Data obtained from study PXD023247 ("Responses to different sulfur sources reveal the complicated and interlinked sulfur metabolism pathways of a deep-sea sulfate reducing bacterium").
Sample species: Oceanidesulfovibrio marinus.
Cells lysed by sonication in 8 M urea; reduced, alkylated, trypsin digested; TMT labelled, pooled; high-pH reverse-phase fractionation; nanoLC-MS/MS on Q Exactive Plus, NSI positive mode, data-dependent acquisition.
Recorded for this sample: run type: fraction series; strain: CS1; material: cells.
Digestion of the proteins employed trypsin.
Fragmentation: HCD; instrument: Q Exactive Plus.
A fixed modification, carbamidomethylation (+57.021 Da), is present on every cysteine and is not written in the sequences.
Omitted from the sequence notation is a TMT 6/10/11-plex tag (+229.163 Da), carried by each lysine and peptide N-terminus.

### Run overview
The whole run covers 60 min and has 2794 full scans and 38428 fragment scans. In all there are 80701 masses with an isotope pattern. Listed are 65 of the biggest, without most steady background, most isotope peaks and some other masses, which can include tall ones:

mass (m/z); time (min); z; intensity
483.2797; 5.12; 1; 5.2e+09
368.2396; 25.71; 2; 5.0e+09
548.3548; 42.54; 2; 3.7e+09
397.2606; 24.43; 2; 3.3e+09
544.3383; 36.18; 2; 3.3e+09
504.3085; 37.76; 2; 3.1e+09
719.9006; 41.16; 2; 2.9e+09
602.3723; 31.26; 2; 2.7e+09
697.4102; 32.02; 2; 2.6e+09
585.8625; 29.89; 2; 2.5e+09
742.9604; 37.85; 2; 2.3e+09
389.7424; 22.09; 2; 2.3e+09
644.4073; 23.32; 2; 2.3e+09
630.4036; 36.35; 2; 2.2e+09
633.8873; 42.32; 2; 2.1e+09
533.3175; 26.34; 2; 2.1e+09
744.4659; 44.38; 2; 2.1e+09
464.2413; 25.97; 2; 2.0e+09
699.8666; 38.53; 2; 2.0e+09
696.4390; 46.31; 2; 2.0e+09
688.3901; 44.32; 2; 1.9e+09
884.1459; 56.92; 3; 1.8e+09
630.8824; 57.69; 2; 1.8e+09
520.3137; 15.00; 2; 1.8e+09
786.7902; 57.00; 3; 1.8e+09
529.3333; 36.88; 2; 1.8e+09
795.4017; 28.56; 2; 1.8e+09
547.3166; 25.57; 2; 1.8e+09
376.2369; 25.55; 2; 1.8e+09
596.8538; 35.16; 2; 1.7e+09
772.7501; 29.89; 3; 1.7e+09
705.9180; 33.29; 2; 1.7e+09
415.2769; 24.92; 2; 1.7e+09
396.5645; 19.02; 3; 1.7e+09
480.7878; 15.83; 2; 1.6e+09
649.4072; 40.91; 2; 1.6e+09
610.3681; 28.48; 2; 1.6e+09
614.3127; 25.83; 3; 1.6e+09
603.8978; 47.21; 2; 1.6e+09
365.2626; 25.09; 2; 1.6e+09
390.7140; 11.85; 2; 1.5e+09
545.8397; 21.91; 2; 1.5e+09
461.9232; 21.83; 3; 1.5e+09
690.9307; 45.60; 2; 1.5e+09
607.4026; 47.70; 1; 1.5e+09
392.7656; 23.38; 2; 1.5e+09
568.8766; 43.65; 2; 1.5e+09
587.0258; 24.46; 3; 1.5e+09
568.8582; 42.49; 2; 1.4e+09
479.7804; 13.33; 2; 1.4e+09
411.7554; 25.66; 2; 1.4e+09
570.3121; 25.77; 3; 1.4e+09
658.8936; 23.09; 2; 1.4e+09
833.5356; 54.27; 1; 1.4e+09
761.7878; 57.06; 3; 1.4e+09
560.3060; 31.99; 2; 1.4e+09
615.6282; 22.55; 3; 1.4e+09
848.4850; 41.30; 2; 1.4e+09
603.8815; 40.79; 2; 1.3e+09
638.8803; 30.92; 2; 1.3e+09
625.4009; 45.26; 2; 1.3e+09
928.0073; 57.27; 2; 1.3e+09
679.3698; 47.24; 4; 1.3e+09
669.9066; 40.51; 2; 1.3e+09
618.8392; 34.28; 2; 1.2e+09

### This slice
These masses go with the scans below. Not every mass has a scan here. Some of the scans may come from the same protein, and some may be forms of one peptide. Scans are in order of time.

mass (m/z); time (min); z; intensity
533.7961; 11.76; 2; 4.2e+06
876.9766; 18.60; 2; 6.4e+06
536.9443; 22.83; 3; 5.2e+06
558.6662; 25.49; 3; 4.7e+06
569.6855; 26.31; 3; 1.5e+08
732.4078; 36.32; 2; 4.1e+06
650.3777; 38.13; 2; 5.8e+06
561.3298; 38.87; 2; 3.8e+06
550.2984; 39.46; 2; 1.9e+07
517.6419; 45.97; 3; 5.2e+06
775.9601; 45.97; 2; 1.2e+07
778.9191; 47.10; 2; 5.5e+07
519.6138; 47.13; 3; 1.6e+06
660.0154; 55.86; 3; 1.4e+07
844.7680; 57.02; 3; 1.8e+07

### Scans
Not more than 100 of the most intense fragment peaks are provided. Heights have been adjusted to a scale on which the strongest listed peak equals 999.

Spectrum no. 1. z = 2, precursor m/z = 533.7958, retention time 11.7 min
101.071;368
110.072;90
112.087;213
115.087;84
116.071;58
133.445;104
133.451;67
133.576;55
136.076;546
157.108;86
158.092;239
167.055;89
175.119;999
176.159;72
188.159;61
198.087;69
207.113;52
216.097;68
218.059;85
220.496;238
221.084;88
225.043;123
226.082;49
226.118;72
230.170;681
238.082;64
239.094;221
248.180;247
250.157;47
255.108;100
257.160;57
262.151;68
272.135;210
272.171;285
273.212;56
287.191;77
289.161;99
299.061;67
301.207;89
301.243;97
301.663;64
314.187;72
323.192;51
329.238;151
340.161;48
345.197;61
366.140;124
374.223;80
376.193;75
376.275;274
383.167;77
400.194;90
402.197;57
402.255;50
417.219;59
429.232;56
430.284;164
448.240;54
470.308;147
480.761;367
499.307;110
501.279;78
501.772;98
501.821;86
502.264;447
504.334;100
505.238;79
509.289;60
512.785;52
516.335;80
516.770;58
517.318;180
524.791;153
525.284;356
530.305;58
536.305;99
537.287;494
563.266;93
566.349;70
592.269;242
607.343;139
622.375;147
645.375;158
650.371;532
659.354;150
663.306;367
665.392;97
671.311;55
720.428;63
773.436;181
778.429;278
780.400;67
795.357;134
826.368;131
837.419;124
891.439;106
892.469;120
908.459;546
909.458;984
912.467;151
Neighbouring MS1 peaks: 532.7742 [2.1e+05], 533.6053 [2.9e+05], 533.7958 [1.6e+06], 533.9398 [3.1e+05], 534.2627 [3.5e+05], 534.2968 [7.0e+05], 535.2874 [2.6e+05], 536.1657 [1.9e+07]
Ions assigned:
ion	m/z
immonium Q	101.071
immonium R-NH3	112.087
immonium Y	136.076
y1-H2O	157.108
y1-NH3	158.092
y1	175.119
tag ion	230.170
y2-NH3	272.135
b1	287.191
y2	289.161
b2	374.223
y3-NH3	400.194
y3	417.219
a3	509.289
precursor-H2O^2	524.791
precursor-NH3^2	525.284
y4	530.305
b3	537.287
a4	622.375
b4	650.371
b5	778.429
y6	780.400
b6	892.469
Possible peptides:
  GSYIQNR, 99%

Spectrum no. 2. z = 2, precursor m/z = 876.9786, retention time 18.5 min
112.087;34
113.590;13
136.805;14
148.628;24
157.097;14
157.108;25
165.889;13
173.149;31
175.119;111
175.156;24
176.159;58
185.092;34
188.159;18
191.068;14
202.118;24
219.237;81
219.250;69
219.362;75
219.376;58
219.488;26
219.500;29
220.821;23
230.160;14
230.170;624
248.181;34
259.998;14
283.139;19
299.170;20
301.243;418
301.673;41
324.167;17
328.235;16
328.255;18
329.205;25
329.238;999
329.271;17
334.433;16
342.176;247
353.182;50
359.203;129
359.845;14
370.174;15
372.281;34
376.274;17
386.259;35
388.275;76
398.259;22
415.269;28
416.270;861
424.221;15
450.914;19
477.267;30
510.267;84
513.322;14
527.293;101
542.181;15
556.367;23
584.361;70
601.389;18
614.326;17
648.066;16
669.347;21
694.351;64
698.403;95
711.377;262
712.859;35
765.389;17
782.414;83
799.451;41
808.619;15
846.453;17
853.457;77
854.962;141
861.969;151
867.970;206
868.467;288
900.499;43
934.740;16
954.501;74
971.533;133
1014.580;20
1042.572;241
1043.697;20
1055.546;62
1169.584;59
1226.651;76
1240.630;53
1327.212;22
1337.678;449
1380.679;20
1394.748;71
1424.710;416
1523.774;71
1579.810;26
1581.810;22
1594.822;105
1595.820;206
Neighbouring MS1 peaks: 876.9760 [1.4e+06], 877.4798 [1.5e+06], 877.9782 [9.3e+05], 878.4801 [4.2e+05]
Ions assigned:
ion	m/z
immonium R-NH3	112.087
internal SP-CO	157.097
y1-H2O	157.108
y1	175.119
internal SP	185.092
tag ion	230.170
internal PAN	283.139
a1	301.243
b1	329.238
y3-NH3	342.176
internal APSP	353.182
y3	359.203
internal SPAN	370.174
a2	388.275
b2-H2O	398.259
b2	416.270
y5-NH3	510.267
b3	513.322
y5	527.293
a4	556.367
b4	584.361
y6	614.326
y14^2	669.347
y7-NH3	694.351
b5	698.403
y7	711.377
y15^2	712.859
y8-NH3	765.389
y8	782.414
b6	799.451
y9	853.457
precursor-H2O^2	867.970
precursor-NH3^2	868.467
b7	900.499
y10	954.501
b8	971.533
a9	1014.580
b9	1042.572
y11	1055.546
y12	1169.584
b11	1226.651
y13	1240.630
y14	1337.678
b13	1394.748
y15	1424.710
Possible peptides:
  VSPANTTAAPSPAPSR, 99%

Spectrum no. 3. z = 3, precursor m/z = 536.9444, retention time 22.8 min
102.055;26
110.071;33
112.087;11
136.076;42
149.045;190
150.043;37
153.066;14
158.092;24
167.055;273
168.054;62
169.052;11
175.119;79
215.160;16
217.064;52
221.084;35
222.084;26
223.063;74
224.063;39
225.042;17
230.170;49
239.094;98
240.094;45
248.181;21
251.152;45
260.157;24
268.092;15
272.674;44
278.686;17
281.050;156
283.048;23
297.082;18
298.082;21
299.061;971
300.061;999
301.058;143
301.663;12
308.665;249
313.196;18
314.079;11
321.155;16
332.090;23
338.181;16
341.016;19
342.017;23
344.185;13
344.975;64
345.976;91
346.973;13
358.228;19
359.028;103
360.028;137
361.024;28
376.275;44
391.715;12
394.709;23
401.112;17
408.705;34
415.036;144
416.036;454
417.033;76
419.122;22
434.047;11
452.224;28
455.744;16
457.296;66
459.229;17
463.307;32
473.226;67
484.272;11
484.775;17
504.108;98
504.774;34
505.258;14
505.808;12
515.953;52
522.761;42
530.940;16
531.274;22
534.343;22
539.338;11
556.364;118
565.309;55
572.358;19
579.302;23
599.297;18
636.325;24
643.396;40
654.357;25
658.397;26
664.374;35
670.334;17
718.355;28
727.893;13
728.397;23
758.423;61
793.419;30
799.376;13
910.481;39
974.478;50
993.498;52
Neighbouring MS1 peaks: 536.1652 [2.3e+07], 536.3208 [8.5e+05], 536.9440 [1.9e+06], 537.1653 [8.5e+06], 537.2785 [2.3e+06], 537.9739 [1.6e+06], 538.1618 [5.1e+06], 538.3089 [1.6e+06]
Ions assigned:
ion	m/z
immonium E	102.055
immonium R-NH3	112.087
immonium Y	136.076
y1-NH3	158.092
y1	175.119
tag ion	230.170
b2^2	251.152
b3^2	308.665
y2-NH3	321.155
y2	338.181
b4^2	344.185
b5^2	408.705
y3	452.224
b6^2	473.226
b2-NH3	484.272
b7^2	522.761
precursor-H2O^3	530.940
precursor-H2O^3 13C	531.274
y4	565.309
b8^2	579.302
b3-NH3	599.297
b9^2	636.325
y5	664.374
b4-NH3	670.334
y6	793.419
b5-NH3	799.376
y8	993.498
Possible peptides:
  RDDAEEVLNYR, 90%

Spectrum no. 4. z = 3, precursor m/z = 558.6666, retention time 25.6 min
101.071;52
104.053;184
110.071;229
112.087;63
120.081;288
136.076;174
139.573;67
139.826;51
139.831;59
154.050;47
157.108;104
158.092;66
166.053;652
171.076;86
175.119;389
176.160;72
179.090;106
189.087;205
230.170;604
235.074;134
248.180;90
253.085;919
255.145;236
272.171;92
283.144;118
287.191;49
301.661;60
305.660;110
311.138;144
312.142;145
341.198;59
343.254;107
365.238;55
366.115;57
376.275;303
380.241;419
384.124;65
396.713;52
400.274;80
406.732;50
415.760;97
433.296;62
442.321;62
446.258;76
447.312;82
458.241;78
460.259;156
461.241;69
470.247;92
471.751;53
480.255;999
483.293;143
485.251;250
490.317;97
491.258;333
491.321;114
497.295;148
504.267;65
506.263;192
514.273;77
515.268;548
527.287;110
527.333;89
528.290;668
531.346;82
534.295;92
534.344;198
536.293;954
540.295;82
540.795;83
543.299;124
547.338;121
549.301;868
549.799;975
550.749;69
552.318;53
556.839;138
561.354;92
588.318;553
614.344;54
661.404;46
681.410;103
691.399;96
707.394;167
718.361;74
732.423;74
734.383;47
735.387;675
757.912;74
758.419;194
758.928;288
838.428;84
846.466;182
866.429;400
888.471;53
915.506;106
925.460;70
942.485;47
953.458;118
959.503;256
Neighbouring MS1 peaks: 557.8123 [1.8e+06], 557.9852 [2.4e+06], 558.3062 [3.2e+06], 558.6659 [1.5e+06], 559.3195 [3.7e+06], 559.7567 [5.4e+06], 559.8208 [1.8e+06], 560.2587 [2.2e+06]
Ions assigned:
ion	m/z
immonium F	120.081
immonium Y	136.076
tag ion	230.170
y1	376.275
b3^2	380.241
b4^2	415.760
y2	447.312
b5^2	497.295
y3	534.344
b7^2	614.344
y4	681.410
y6	915.506
Possible peptides:
  KGDAYFSAK, 90%

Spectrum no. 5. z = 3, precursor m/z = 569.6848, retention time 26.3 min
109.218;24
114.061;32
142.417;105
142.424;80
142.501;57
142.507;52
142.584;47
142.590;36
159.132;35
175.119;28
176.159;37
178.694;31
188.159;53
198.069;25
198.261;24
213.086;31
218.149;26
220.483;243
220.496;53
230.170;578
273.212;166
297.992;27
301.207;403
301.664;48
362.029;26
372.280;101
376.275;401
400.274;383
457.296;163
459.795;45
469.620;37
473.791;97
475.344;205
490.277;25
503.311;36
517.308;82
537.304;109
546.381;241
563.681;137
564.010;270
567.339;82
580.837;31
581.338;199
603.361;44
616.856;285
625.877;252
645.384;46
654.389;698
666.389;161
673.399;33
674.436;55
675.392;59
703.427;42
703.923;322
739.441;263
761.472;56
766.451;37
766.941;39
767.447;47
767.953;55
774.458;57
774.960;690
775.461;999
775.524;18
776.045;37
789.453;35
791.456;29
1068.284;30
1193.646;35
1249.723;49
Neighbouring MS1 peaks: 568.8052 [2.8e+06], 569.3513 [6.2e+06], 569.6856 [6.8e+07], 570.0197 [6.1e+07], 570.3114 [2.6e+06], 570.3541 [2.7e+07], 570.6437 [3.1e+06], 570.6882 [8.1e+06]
Ions assigned: none
Possible peptides: none found

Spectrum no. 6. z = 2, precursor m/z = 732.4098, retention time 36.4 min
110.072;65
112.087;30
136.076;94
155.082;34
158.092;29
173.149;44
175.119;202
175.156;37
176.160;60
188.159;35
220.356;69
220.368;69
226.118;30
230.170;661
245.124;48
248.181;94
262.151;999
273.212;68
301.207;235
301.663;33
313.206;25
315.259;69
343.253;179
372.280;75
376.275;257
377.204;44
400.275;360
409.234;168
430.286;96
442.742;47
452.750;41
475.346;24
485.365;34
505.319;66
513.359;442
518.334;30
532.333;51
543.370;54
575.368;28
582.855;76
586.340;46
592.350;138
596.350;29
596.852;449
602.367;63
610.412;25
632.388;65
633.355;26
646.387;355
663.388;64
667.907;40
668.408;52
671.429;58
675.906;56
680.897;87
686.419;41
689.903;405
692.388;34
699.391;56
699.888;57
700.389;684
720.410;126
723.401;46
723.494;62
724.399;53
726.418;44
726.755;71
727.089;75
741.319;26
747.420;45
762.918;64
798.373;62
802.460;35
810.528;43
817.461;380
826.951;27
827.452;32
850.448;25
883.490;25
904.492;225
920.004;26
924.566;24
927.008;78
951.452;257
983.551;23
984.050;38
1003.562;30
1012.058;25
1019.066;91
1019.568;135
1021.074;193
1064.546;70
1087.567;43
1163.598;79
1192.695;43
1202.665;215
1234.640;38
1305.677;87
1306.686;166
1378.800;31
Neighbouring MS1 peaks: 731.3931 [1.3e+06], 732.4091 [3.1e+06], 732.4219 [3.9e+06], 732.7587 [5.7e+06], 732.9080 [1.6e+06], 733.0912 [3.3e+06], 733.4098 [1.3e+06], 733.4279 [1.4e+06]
Ions assigned:
ion	m/z
immonium R-NH3	112.087
immonium Y	136.076
y1-NH3	158.092
y1	175.119
tag ion	230.170
y2-NH3	245.124
y2	262.151
a1	273.212
b1	301.207
a2	372.280
b2	400.275
a3	485.365
b3	513.359
b4	610.412
precursor-H2O^2	723.401
b5	723.494
y7	741.319
b6	810.528
b8	924.566
y9	951.452
y10	1064.546
y11	1163.598
b10	1202.665
Possible peptides:
  AVLPLSGGYDSR, 99%

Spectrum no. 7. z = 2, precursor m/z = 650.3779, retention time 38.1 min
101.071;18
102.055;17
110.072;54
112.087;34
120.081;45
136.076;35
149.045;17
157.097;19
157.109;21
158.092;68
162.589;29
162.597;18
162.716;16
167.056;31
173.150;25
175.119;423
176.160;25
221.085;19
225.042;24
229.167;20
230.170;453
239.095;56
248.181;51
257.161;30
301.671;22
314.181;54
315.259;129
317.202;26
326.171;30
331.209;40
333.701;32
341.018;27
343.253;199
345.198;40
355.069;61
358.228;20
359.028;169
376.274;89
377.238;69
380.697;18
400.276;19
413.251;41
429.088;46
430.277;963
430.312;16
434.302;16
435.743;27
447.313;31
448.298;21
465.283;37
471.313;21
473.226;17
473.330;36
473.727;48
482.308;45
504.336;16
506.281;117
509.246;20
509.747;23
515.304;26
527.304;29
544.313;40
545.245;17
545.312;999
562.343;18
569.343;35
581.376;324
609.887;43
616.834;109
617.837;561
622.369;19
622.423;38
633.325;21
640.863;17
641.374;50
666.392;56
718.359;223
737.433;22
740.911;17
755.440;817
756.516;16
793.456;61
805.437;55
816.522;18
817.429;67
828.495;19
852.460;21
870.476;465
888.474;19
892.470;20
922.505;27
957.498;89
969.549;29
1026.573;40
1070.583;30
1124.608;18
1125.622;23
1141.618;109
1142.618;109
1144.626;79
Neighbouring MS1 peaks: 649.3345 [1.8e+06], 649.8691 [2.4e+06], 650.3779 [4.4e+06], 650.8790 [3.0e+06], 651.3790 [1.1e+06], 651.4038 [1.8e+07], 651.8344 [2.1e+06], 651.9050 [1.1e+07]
Ions assigned:
ion	m/z
immonium R-NH3	112.087
internal VG	157.097
y1-H2O	157.109
y1-NH3	158.092
y1	175.119
tag ion	230.170
y2-NH3	257.161
y3-NH3	314.181
a1	315.259
internal DPL	326.171
y3	331.209
b1	343.253
y4-NH3	413.251
y4	430.277
b3-H2O	527.304
b3	545.312
precursor-H2O^2	641.374
b5-H2O	737.433
b6-H2O	852.460
b6	870.476
y9	957.498
b7	969.549
b8	1026.573
Possible peptides:
  ISDPLDVGVR, 99%
Another precursor seems to contribute: FEPDVPPIR/2 at m/z 649.87, with y4 482.308, b2 506.281, y5 581.376, b4 718.359, y7 793.456, b5 817.429, y8 922.505

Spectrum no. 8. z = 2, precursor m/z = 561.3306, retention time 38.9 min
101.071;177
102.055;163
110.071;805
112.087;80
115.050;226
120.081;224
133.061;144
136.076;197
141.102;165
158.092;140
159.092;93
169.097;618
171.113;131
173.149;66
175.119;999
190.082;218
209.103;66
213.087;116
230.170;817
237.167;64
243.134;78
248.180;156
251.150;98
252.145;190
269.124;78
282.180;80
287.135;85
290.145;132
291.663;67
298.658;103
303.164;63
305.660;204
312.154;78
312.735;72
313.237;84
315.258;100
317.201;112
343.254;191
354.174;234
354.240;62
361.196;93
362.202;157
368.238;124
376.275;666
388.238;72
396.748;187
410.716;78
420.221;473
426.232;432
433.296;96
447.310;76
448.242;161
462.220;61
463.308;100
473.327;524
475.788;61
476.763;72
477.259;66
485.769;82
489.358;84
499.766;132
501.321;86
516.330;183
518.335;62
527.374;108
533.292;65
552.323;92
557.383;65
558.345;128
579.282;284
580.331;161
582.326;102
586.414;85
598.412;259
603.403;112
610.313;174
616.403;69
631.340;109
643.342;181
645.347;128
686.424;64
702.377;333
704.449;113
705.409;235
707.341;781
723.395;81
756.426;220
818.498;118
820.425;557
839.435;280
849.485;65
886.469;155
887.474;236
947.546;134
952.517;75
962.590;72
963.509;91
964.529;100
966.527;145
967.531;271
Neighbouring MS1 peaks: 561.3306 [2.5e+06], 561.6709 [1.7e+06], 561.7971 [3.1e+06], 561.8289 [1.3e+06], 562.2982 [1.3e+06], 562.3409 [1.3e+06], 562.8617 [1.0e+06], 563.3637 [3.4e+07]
Ions assigned:
ion	m/z
immonium E	102.055
immonium R-NH3	112.087
immonium F	120.081
y1-NH3	158.092
y1	175.119
tag ion	230.170
y2-NH3	287.135
b1	317.201
b2	388.238
a3	473.327
b3	501.321
precursor-H2O^2	552.323
b4	558.345
b5	705.409
b6	818.498
b7	947.546
Possible peptides:
  SALGFLER, 99%
Another precursor seems to contribute: ILAAHGWTNIK/3 at m/z 561.34, with y1 376.275, y2 489.358, b3 527.374, b4 598.412, y3 603.403, y4 704.449

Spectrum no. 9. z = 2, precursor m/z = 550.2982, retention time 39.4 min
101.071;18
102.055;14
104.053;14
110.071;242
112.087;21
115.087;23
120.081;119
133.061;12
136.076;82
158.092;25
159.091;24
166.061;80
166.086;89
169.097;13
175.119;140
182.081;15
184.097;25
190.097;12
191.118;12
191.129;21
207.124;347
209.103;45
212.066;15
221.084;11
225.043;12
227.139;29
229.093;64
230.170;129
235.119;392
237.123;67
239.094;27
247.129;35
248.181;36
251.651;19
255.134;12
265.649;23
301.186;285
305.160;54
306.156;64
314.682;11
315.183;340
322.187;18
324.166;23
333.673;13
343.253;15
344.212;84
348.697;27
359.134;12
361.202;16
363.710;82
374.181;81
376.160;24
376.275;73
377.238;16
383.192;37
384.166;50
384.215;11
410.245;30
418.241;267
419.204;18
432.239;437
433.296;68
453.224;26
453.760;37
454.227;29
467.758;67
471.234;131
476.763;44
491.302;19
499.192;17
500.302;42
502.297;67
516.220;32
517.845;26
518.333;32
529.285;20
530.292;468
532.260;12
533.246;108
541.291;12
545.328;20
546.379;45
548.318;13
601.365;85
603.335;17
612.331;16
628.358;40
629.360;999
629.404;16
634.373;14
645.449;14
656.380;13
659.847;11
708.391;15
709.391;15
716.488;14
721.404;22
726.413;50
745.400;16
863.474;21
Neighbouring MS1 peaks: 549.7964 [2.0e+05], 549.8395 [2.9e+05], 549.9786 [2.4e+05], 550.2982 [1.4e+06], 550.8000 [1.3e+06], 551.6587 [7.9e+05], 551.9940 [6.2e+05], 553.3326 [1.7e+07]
Ions assigned:
ion	m/z
immonium H	110.071
immonium F	120.081
immonium W	159.091
y1	166.086
internal PH-CO	207.124
internal HA	209.103
tag ion	230.170
internal PH	235.119
y2	237.123
internal PHA	306.156
b1	344.212
y3	374.181
b5^2	432.239
y4-H2O	453.224
b6^2	467.758
y4	471.234
a2	502.297
b2	530.292
precursor-H2O^2	541.291
a3	601.365
b3-NH3	612.331
b3	629.360
b4-NH3	709.391
b4	726.413
b5	863.474
Possible peptides:
  NWVPHAF, 98%

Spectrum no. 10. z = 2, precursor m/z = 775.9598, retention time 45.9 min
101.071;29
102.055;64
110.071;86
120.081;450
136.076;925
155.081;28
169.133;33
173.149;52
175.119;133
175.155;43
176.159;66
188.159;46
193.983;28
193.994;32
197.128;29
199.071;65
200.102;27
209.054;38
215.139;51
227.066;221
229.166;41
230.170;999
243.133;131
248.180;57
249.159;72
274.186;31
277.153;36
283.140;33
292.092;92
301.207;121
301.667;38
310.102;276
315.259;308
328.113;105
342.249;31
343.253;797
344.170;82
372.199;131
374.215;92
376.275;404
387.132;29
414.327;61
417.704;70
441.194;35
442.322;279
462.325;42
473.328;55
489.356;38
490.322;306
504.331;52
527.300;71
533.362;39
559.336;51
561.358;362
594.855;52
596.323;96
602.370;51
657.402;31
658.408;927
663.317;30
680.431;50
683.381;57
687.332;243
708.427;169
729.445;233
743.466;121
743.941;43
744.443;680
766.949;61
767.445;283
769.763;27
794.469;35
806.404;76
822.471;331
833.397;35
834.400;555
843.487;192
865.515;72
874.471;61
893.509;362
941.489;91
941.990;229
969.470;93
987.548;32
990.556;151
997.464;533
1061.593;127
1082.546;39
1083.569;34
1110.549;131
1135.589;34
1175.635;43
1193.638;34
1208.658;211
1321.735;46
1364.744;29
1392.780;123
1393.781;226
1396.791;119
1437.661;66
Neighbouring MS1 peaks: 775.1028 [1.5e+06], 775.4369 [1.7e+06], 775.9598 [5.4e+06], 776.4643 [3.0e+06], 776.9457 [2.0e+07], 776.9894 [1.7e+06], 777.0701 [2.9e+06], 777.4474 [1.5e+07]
Ions assigned:
ion	m/z
immonium Q	101.071
immonium F	120.081
tag ion	230.170
internal NAP	283.140
a1	315.259
b1	343.253
y1	376.275
a2	462.325
b2	490.322
y2	504.331
a3	533.362
b3	561.358
y9-NH3^2	596.323
y4	658.408
a4	680.431
b4	708.427
y5	729.445
precursor-H2O^2	766.949
precursor-NH3^2	767.445
b5	822.471
y6	843.487
a6	865.515
b6	893.509
b7	990.556
y8	1061.593
b9	1175.635
y9	1208.658
Possible peptides:
  LFAFNAPGQK, 99%

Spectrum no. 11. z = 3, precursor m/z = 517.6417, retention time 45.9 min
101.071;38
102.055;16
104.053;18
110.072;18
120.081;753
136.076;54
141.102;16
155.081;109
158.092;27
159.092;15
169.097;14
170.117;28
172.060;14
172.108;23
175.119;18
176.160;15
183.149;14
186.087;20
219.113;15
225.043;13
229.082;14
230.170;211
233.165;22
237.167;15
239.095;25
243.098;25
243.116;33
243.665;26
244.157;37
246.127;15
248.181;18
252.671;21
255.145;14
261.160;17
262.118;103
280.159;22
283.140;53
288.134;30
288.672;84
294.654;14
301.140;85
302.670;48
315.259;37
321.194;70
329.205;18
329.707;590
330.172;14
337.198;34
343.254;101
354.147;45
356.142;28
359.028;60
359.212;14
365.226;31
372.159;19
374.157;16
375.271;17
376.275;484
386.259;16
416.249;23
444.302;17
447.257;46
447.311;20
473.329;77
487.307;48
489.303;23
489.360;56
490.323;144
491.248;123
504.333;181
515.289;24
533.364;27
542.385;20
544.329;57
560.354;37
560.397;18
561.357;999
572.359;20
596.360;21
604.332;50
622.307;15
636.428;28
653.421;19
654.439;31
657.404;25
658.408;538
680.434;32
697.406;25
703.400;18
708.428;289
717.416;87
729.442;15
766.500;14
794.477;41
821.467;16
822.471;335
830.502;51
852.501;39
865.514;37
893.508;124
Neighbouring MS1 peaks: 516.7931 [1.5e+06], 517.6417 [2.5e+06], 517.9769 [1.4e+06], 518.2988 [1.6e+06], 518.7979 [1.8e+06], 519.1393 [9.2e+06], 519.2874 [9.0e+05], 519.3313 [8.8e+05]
The same neutral mass as scan 10, at another charge and at about the same time. Recurring here: that scan's b3, b4, b5, b6, y1, y2, y4 and y5.
Ions assigned:
ion	m/z
immonium Q	101.071
immonium F	120.081
internal AP-CO	141.102
internal PG	155.081
internal NA-CO	158.092
internal AP	169.097
internal NA	186.087
internal FA	219.113
tag ion	230.170
y2-NH3^2	244.157
y2^2	252.671
internal FN	262.118
internal NAP	283.140
a1	315.259
y4-NH3^2	321.194
y4^2	329.707
b1	343.254
y5^2	365.226
y1	376.275
y2-NH3	487.307
b2	490.323
y2	504.333
a3	533.364
y3-NH3	544.329
b3	561.357
y4	658.408
a4	680.434
b4	708.428
y5	729.442
a5	794.477
b5	822.471
a6	865.514
b6	893.508
Possible peptides:
  LFAFNAPGQK, 99%

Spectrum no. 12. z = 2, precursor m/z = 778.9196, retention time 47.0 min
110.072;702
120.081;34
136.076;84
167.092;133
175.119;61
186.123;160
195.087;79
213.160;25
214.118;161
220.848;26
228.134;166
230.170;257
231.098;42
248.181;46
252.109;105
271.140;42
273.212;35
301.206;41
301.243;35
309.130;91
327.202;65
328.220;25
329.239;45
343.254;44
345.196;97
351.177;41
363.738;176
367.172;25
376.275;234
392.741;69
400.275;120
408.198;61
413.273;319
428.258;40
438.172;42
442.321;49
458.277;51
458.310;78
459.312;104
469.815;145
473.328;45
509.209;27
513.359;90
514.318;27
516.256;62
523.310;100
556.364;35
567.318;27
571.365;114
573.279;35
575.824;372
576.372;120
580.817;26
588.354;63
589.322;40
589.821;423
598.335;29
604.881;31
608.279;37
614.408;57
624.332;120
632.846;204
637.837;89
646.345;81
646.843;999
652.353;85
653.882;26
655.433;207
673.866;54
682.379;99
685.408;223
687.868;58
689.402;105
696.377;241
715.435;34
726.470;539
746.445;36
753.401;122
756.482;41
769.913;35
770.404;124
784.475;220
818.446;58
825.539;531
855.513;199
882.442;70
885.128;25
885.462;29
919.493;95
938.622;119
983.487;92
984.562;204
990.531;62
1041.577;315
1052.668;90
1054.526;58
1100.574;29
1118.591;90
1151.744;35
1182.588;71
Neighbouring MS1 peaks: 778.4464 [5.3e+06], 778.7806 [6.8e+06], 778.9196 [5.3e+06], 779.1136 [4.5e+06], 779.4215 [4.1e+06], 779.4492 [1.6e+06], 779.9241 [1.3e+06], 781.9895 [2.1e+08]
Ions assigned:
ion	m/z
immonium H	110.072
immonium F	120.081
tag ion	230.170
internal GHN	309.130
internal LNV	327.202
b1	345.196
internal HNV	351.177
internal GHNV	408.198
internal EGHN	438.172
b2	458.277
y4	516.256
b3	571.365
y5	573.279
b9-H2O^2	580.817
b9^2	589.821
b10-H2O^2	637.837
b10^2	646.843
b4	685.408
b11-NH3^2	687.868
b11^2	696.377
a5	756.482
precursor-H2O^2	769.913
precursor-NH3^2	770.404
b5	784.475
b6	855.513
b7	984.562
b8	1041.577
Possible peptides:
  DLLNVAEGHNVF, 99%
Another precursor seems to contribute: IVGGVAVINVGAATETEM(ox)K/3 at m/z 778.45, with y1 376.275, b2 442.321, y2 523.310, b4 556.364, y3 652.353, b5 655.433, b6 726.470, y4 753.401, b7 825.539, y5 882.442, b8 938.622, y6 983.487, b9 1052.668, y7 1054.526, y9 1182.588

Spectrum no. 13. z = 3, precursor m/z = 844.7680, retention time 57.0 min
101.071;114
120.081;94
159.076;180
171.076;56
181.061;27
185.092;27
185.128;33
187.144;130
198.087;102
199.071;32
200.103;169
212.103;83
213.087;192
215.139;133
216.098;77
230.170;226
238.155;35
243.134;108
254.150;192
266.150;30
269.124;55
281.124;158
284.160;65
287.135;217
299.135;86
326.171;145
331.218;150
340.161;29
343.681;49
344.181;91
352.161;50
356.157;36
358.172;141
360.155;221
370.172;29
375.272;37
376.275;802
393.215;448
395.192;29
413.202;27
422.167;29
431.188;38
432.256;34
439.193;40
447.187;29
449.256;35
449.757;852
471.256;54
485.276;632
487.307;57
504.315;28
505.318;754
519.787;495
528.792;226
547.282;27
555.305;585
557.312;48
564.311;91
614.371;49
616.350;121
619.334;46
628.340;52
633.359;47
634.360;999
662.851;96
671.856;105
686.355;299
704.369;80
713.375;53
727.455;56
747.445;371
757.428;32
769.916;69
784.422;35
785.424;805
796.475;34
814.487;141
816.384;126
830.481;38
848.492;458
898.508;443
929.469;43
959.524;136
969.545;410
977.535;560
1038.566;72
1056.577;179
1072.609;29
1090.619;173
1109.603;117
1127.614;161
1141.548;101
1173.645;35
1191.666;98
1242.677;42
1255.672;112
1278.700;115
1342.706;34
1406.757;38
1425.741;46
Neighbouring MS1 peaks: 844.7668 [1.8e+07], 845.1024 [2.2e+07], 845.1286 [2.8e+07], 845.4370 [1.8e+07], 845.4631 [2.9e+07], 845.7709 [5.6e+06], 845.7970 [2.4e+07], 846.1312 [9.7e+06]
Ions assigned:
ion	m/z
immonium F	120.081
tag ion	230.170
y4	432.256
y5	547.282
b4	614.371
b5	727.455
b6-H2O	796.475
b6	814.487
y8	816.384
y9	929.469
y11	1141.548
b9	1173.645
Possible peptides:
  VLGDISPFDAFPDIPGDDTVGR, 65%
Another precursor seems to contribute: TPEEVIASAQSTIETLEEK/3 at m/z 845.13, with y1 376.275, y2 505.318, b3 557.312, y3 634.360, b4 686.355, y4 747.445, b5 785.424, y5 848.492, b6 898.508, b7 969.545, y6 977.535, b8 1056.577, y7 1090.619, b9 1127.614, y8 1191.666, b10 1255.672, y9 1278.700, b11 1342.706, y10 1406.757

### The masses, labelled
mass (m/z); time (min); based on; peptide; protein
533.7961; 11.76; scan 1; GSYIQNR; Asparagine synthase (A0A6P1ZFN4)
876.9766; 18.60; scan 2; VSPANTTAAPSPAPSR; SPOR domain-containing protein (A0ABX6NEC2)
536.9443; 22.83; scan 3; RDDAEEVLNYR; Fic family protein (A0ABX6NKT3)
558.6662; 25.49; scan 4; KGDAYFSAK; SPOR domain-containing protein (A0ABX6NEC2)
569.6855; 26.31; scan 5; unassigned; -
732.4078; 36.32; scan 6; AVLPLSGGYDSR; Asparagine synthase (A0A6P1ZFN4)
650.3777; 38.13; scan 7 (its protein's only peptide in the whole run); ISDPLDVGVR; fliI (rests on one peptide)
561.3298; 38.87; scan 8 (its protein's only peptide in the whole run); SALGFLER; Uncharacterized protein (A0A6P1ZEP1) (rests on one peptide)
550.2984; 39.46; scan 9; NWVPHAF; SPOR domain-containing protein (A0ABX6NEC2)
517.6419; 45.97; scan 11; LFAFNAPGQK; Lipoprotein (A0ABX6NCU0)
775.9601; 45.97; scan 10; LFAFNAPGQK; Lipoprotein (A0ABX6NCU0)
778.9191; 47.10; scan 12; DLLNVAEGHNVF; Fic family protein (A0ABX6NKT3)
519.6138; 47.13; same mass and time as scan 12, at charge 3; DLLNVAEGHNVF; Fic family protein (A0ABX6NKT3)
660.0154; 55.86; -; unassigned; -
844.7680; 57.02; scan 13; VLGDISPFDAFPDIPGDDTVGR (uncertain); Lipoprotein (A0ABX6NCU0), if the peptide is right

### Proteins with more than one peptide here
- Scans 1 and 6: 2 peptides of Asparagine synthase (DQK91_10325, A0A6P1ZFN4). These scans cover residues 122-128 and 210-221 of its 562 residues.
- Scans 2, 4 and 9: 3 peptides of SPOR domain-containing protein (E8L03_05480, A0ABX6NEC2). These scans cover residues 82-90, 143-149 and 378-393 of its 605 residues.
- Scans 3 and 12: 2 peptides of Fic family protein (E8L03_10890, A0ABX6NKT3). These scans cover residues 92-102 and 364-375 of its 375 residues.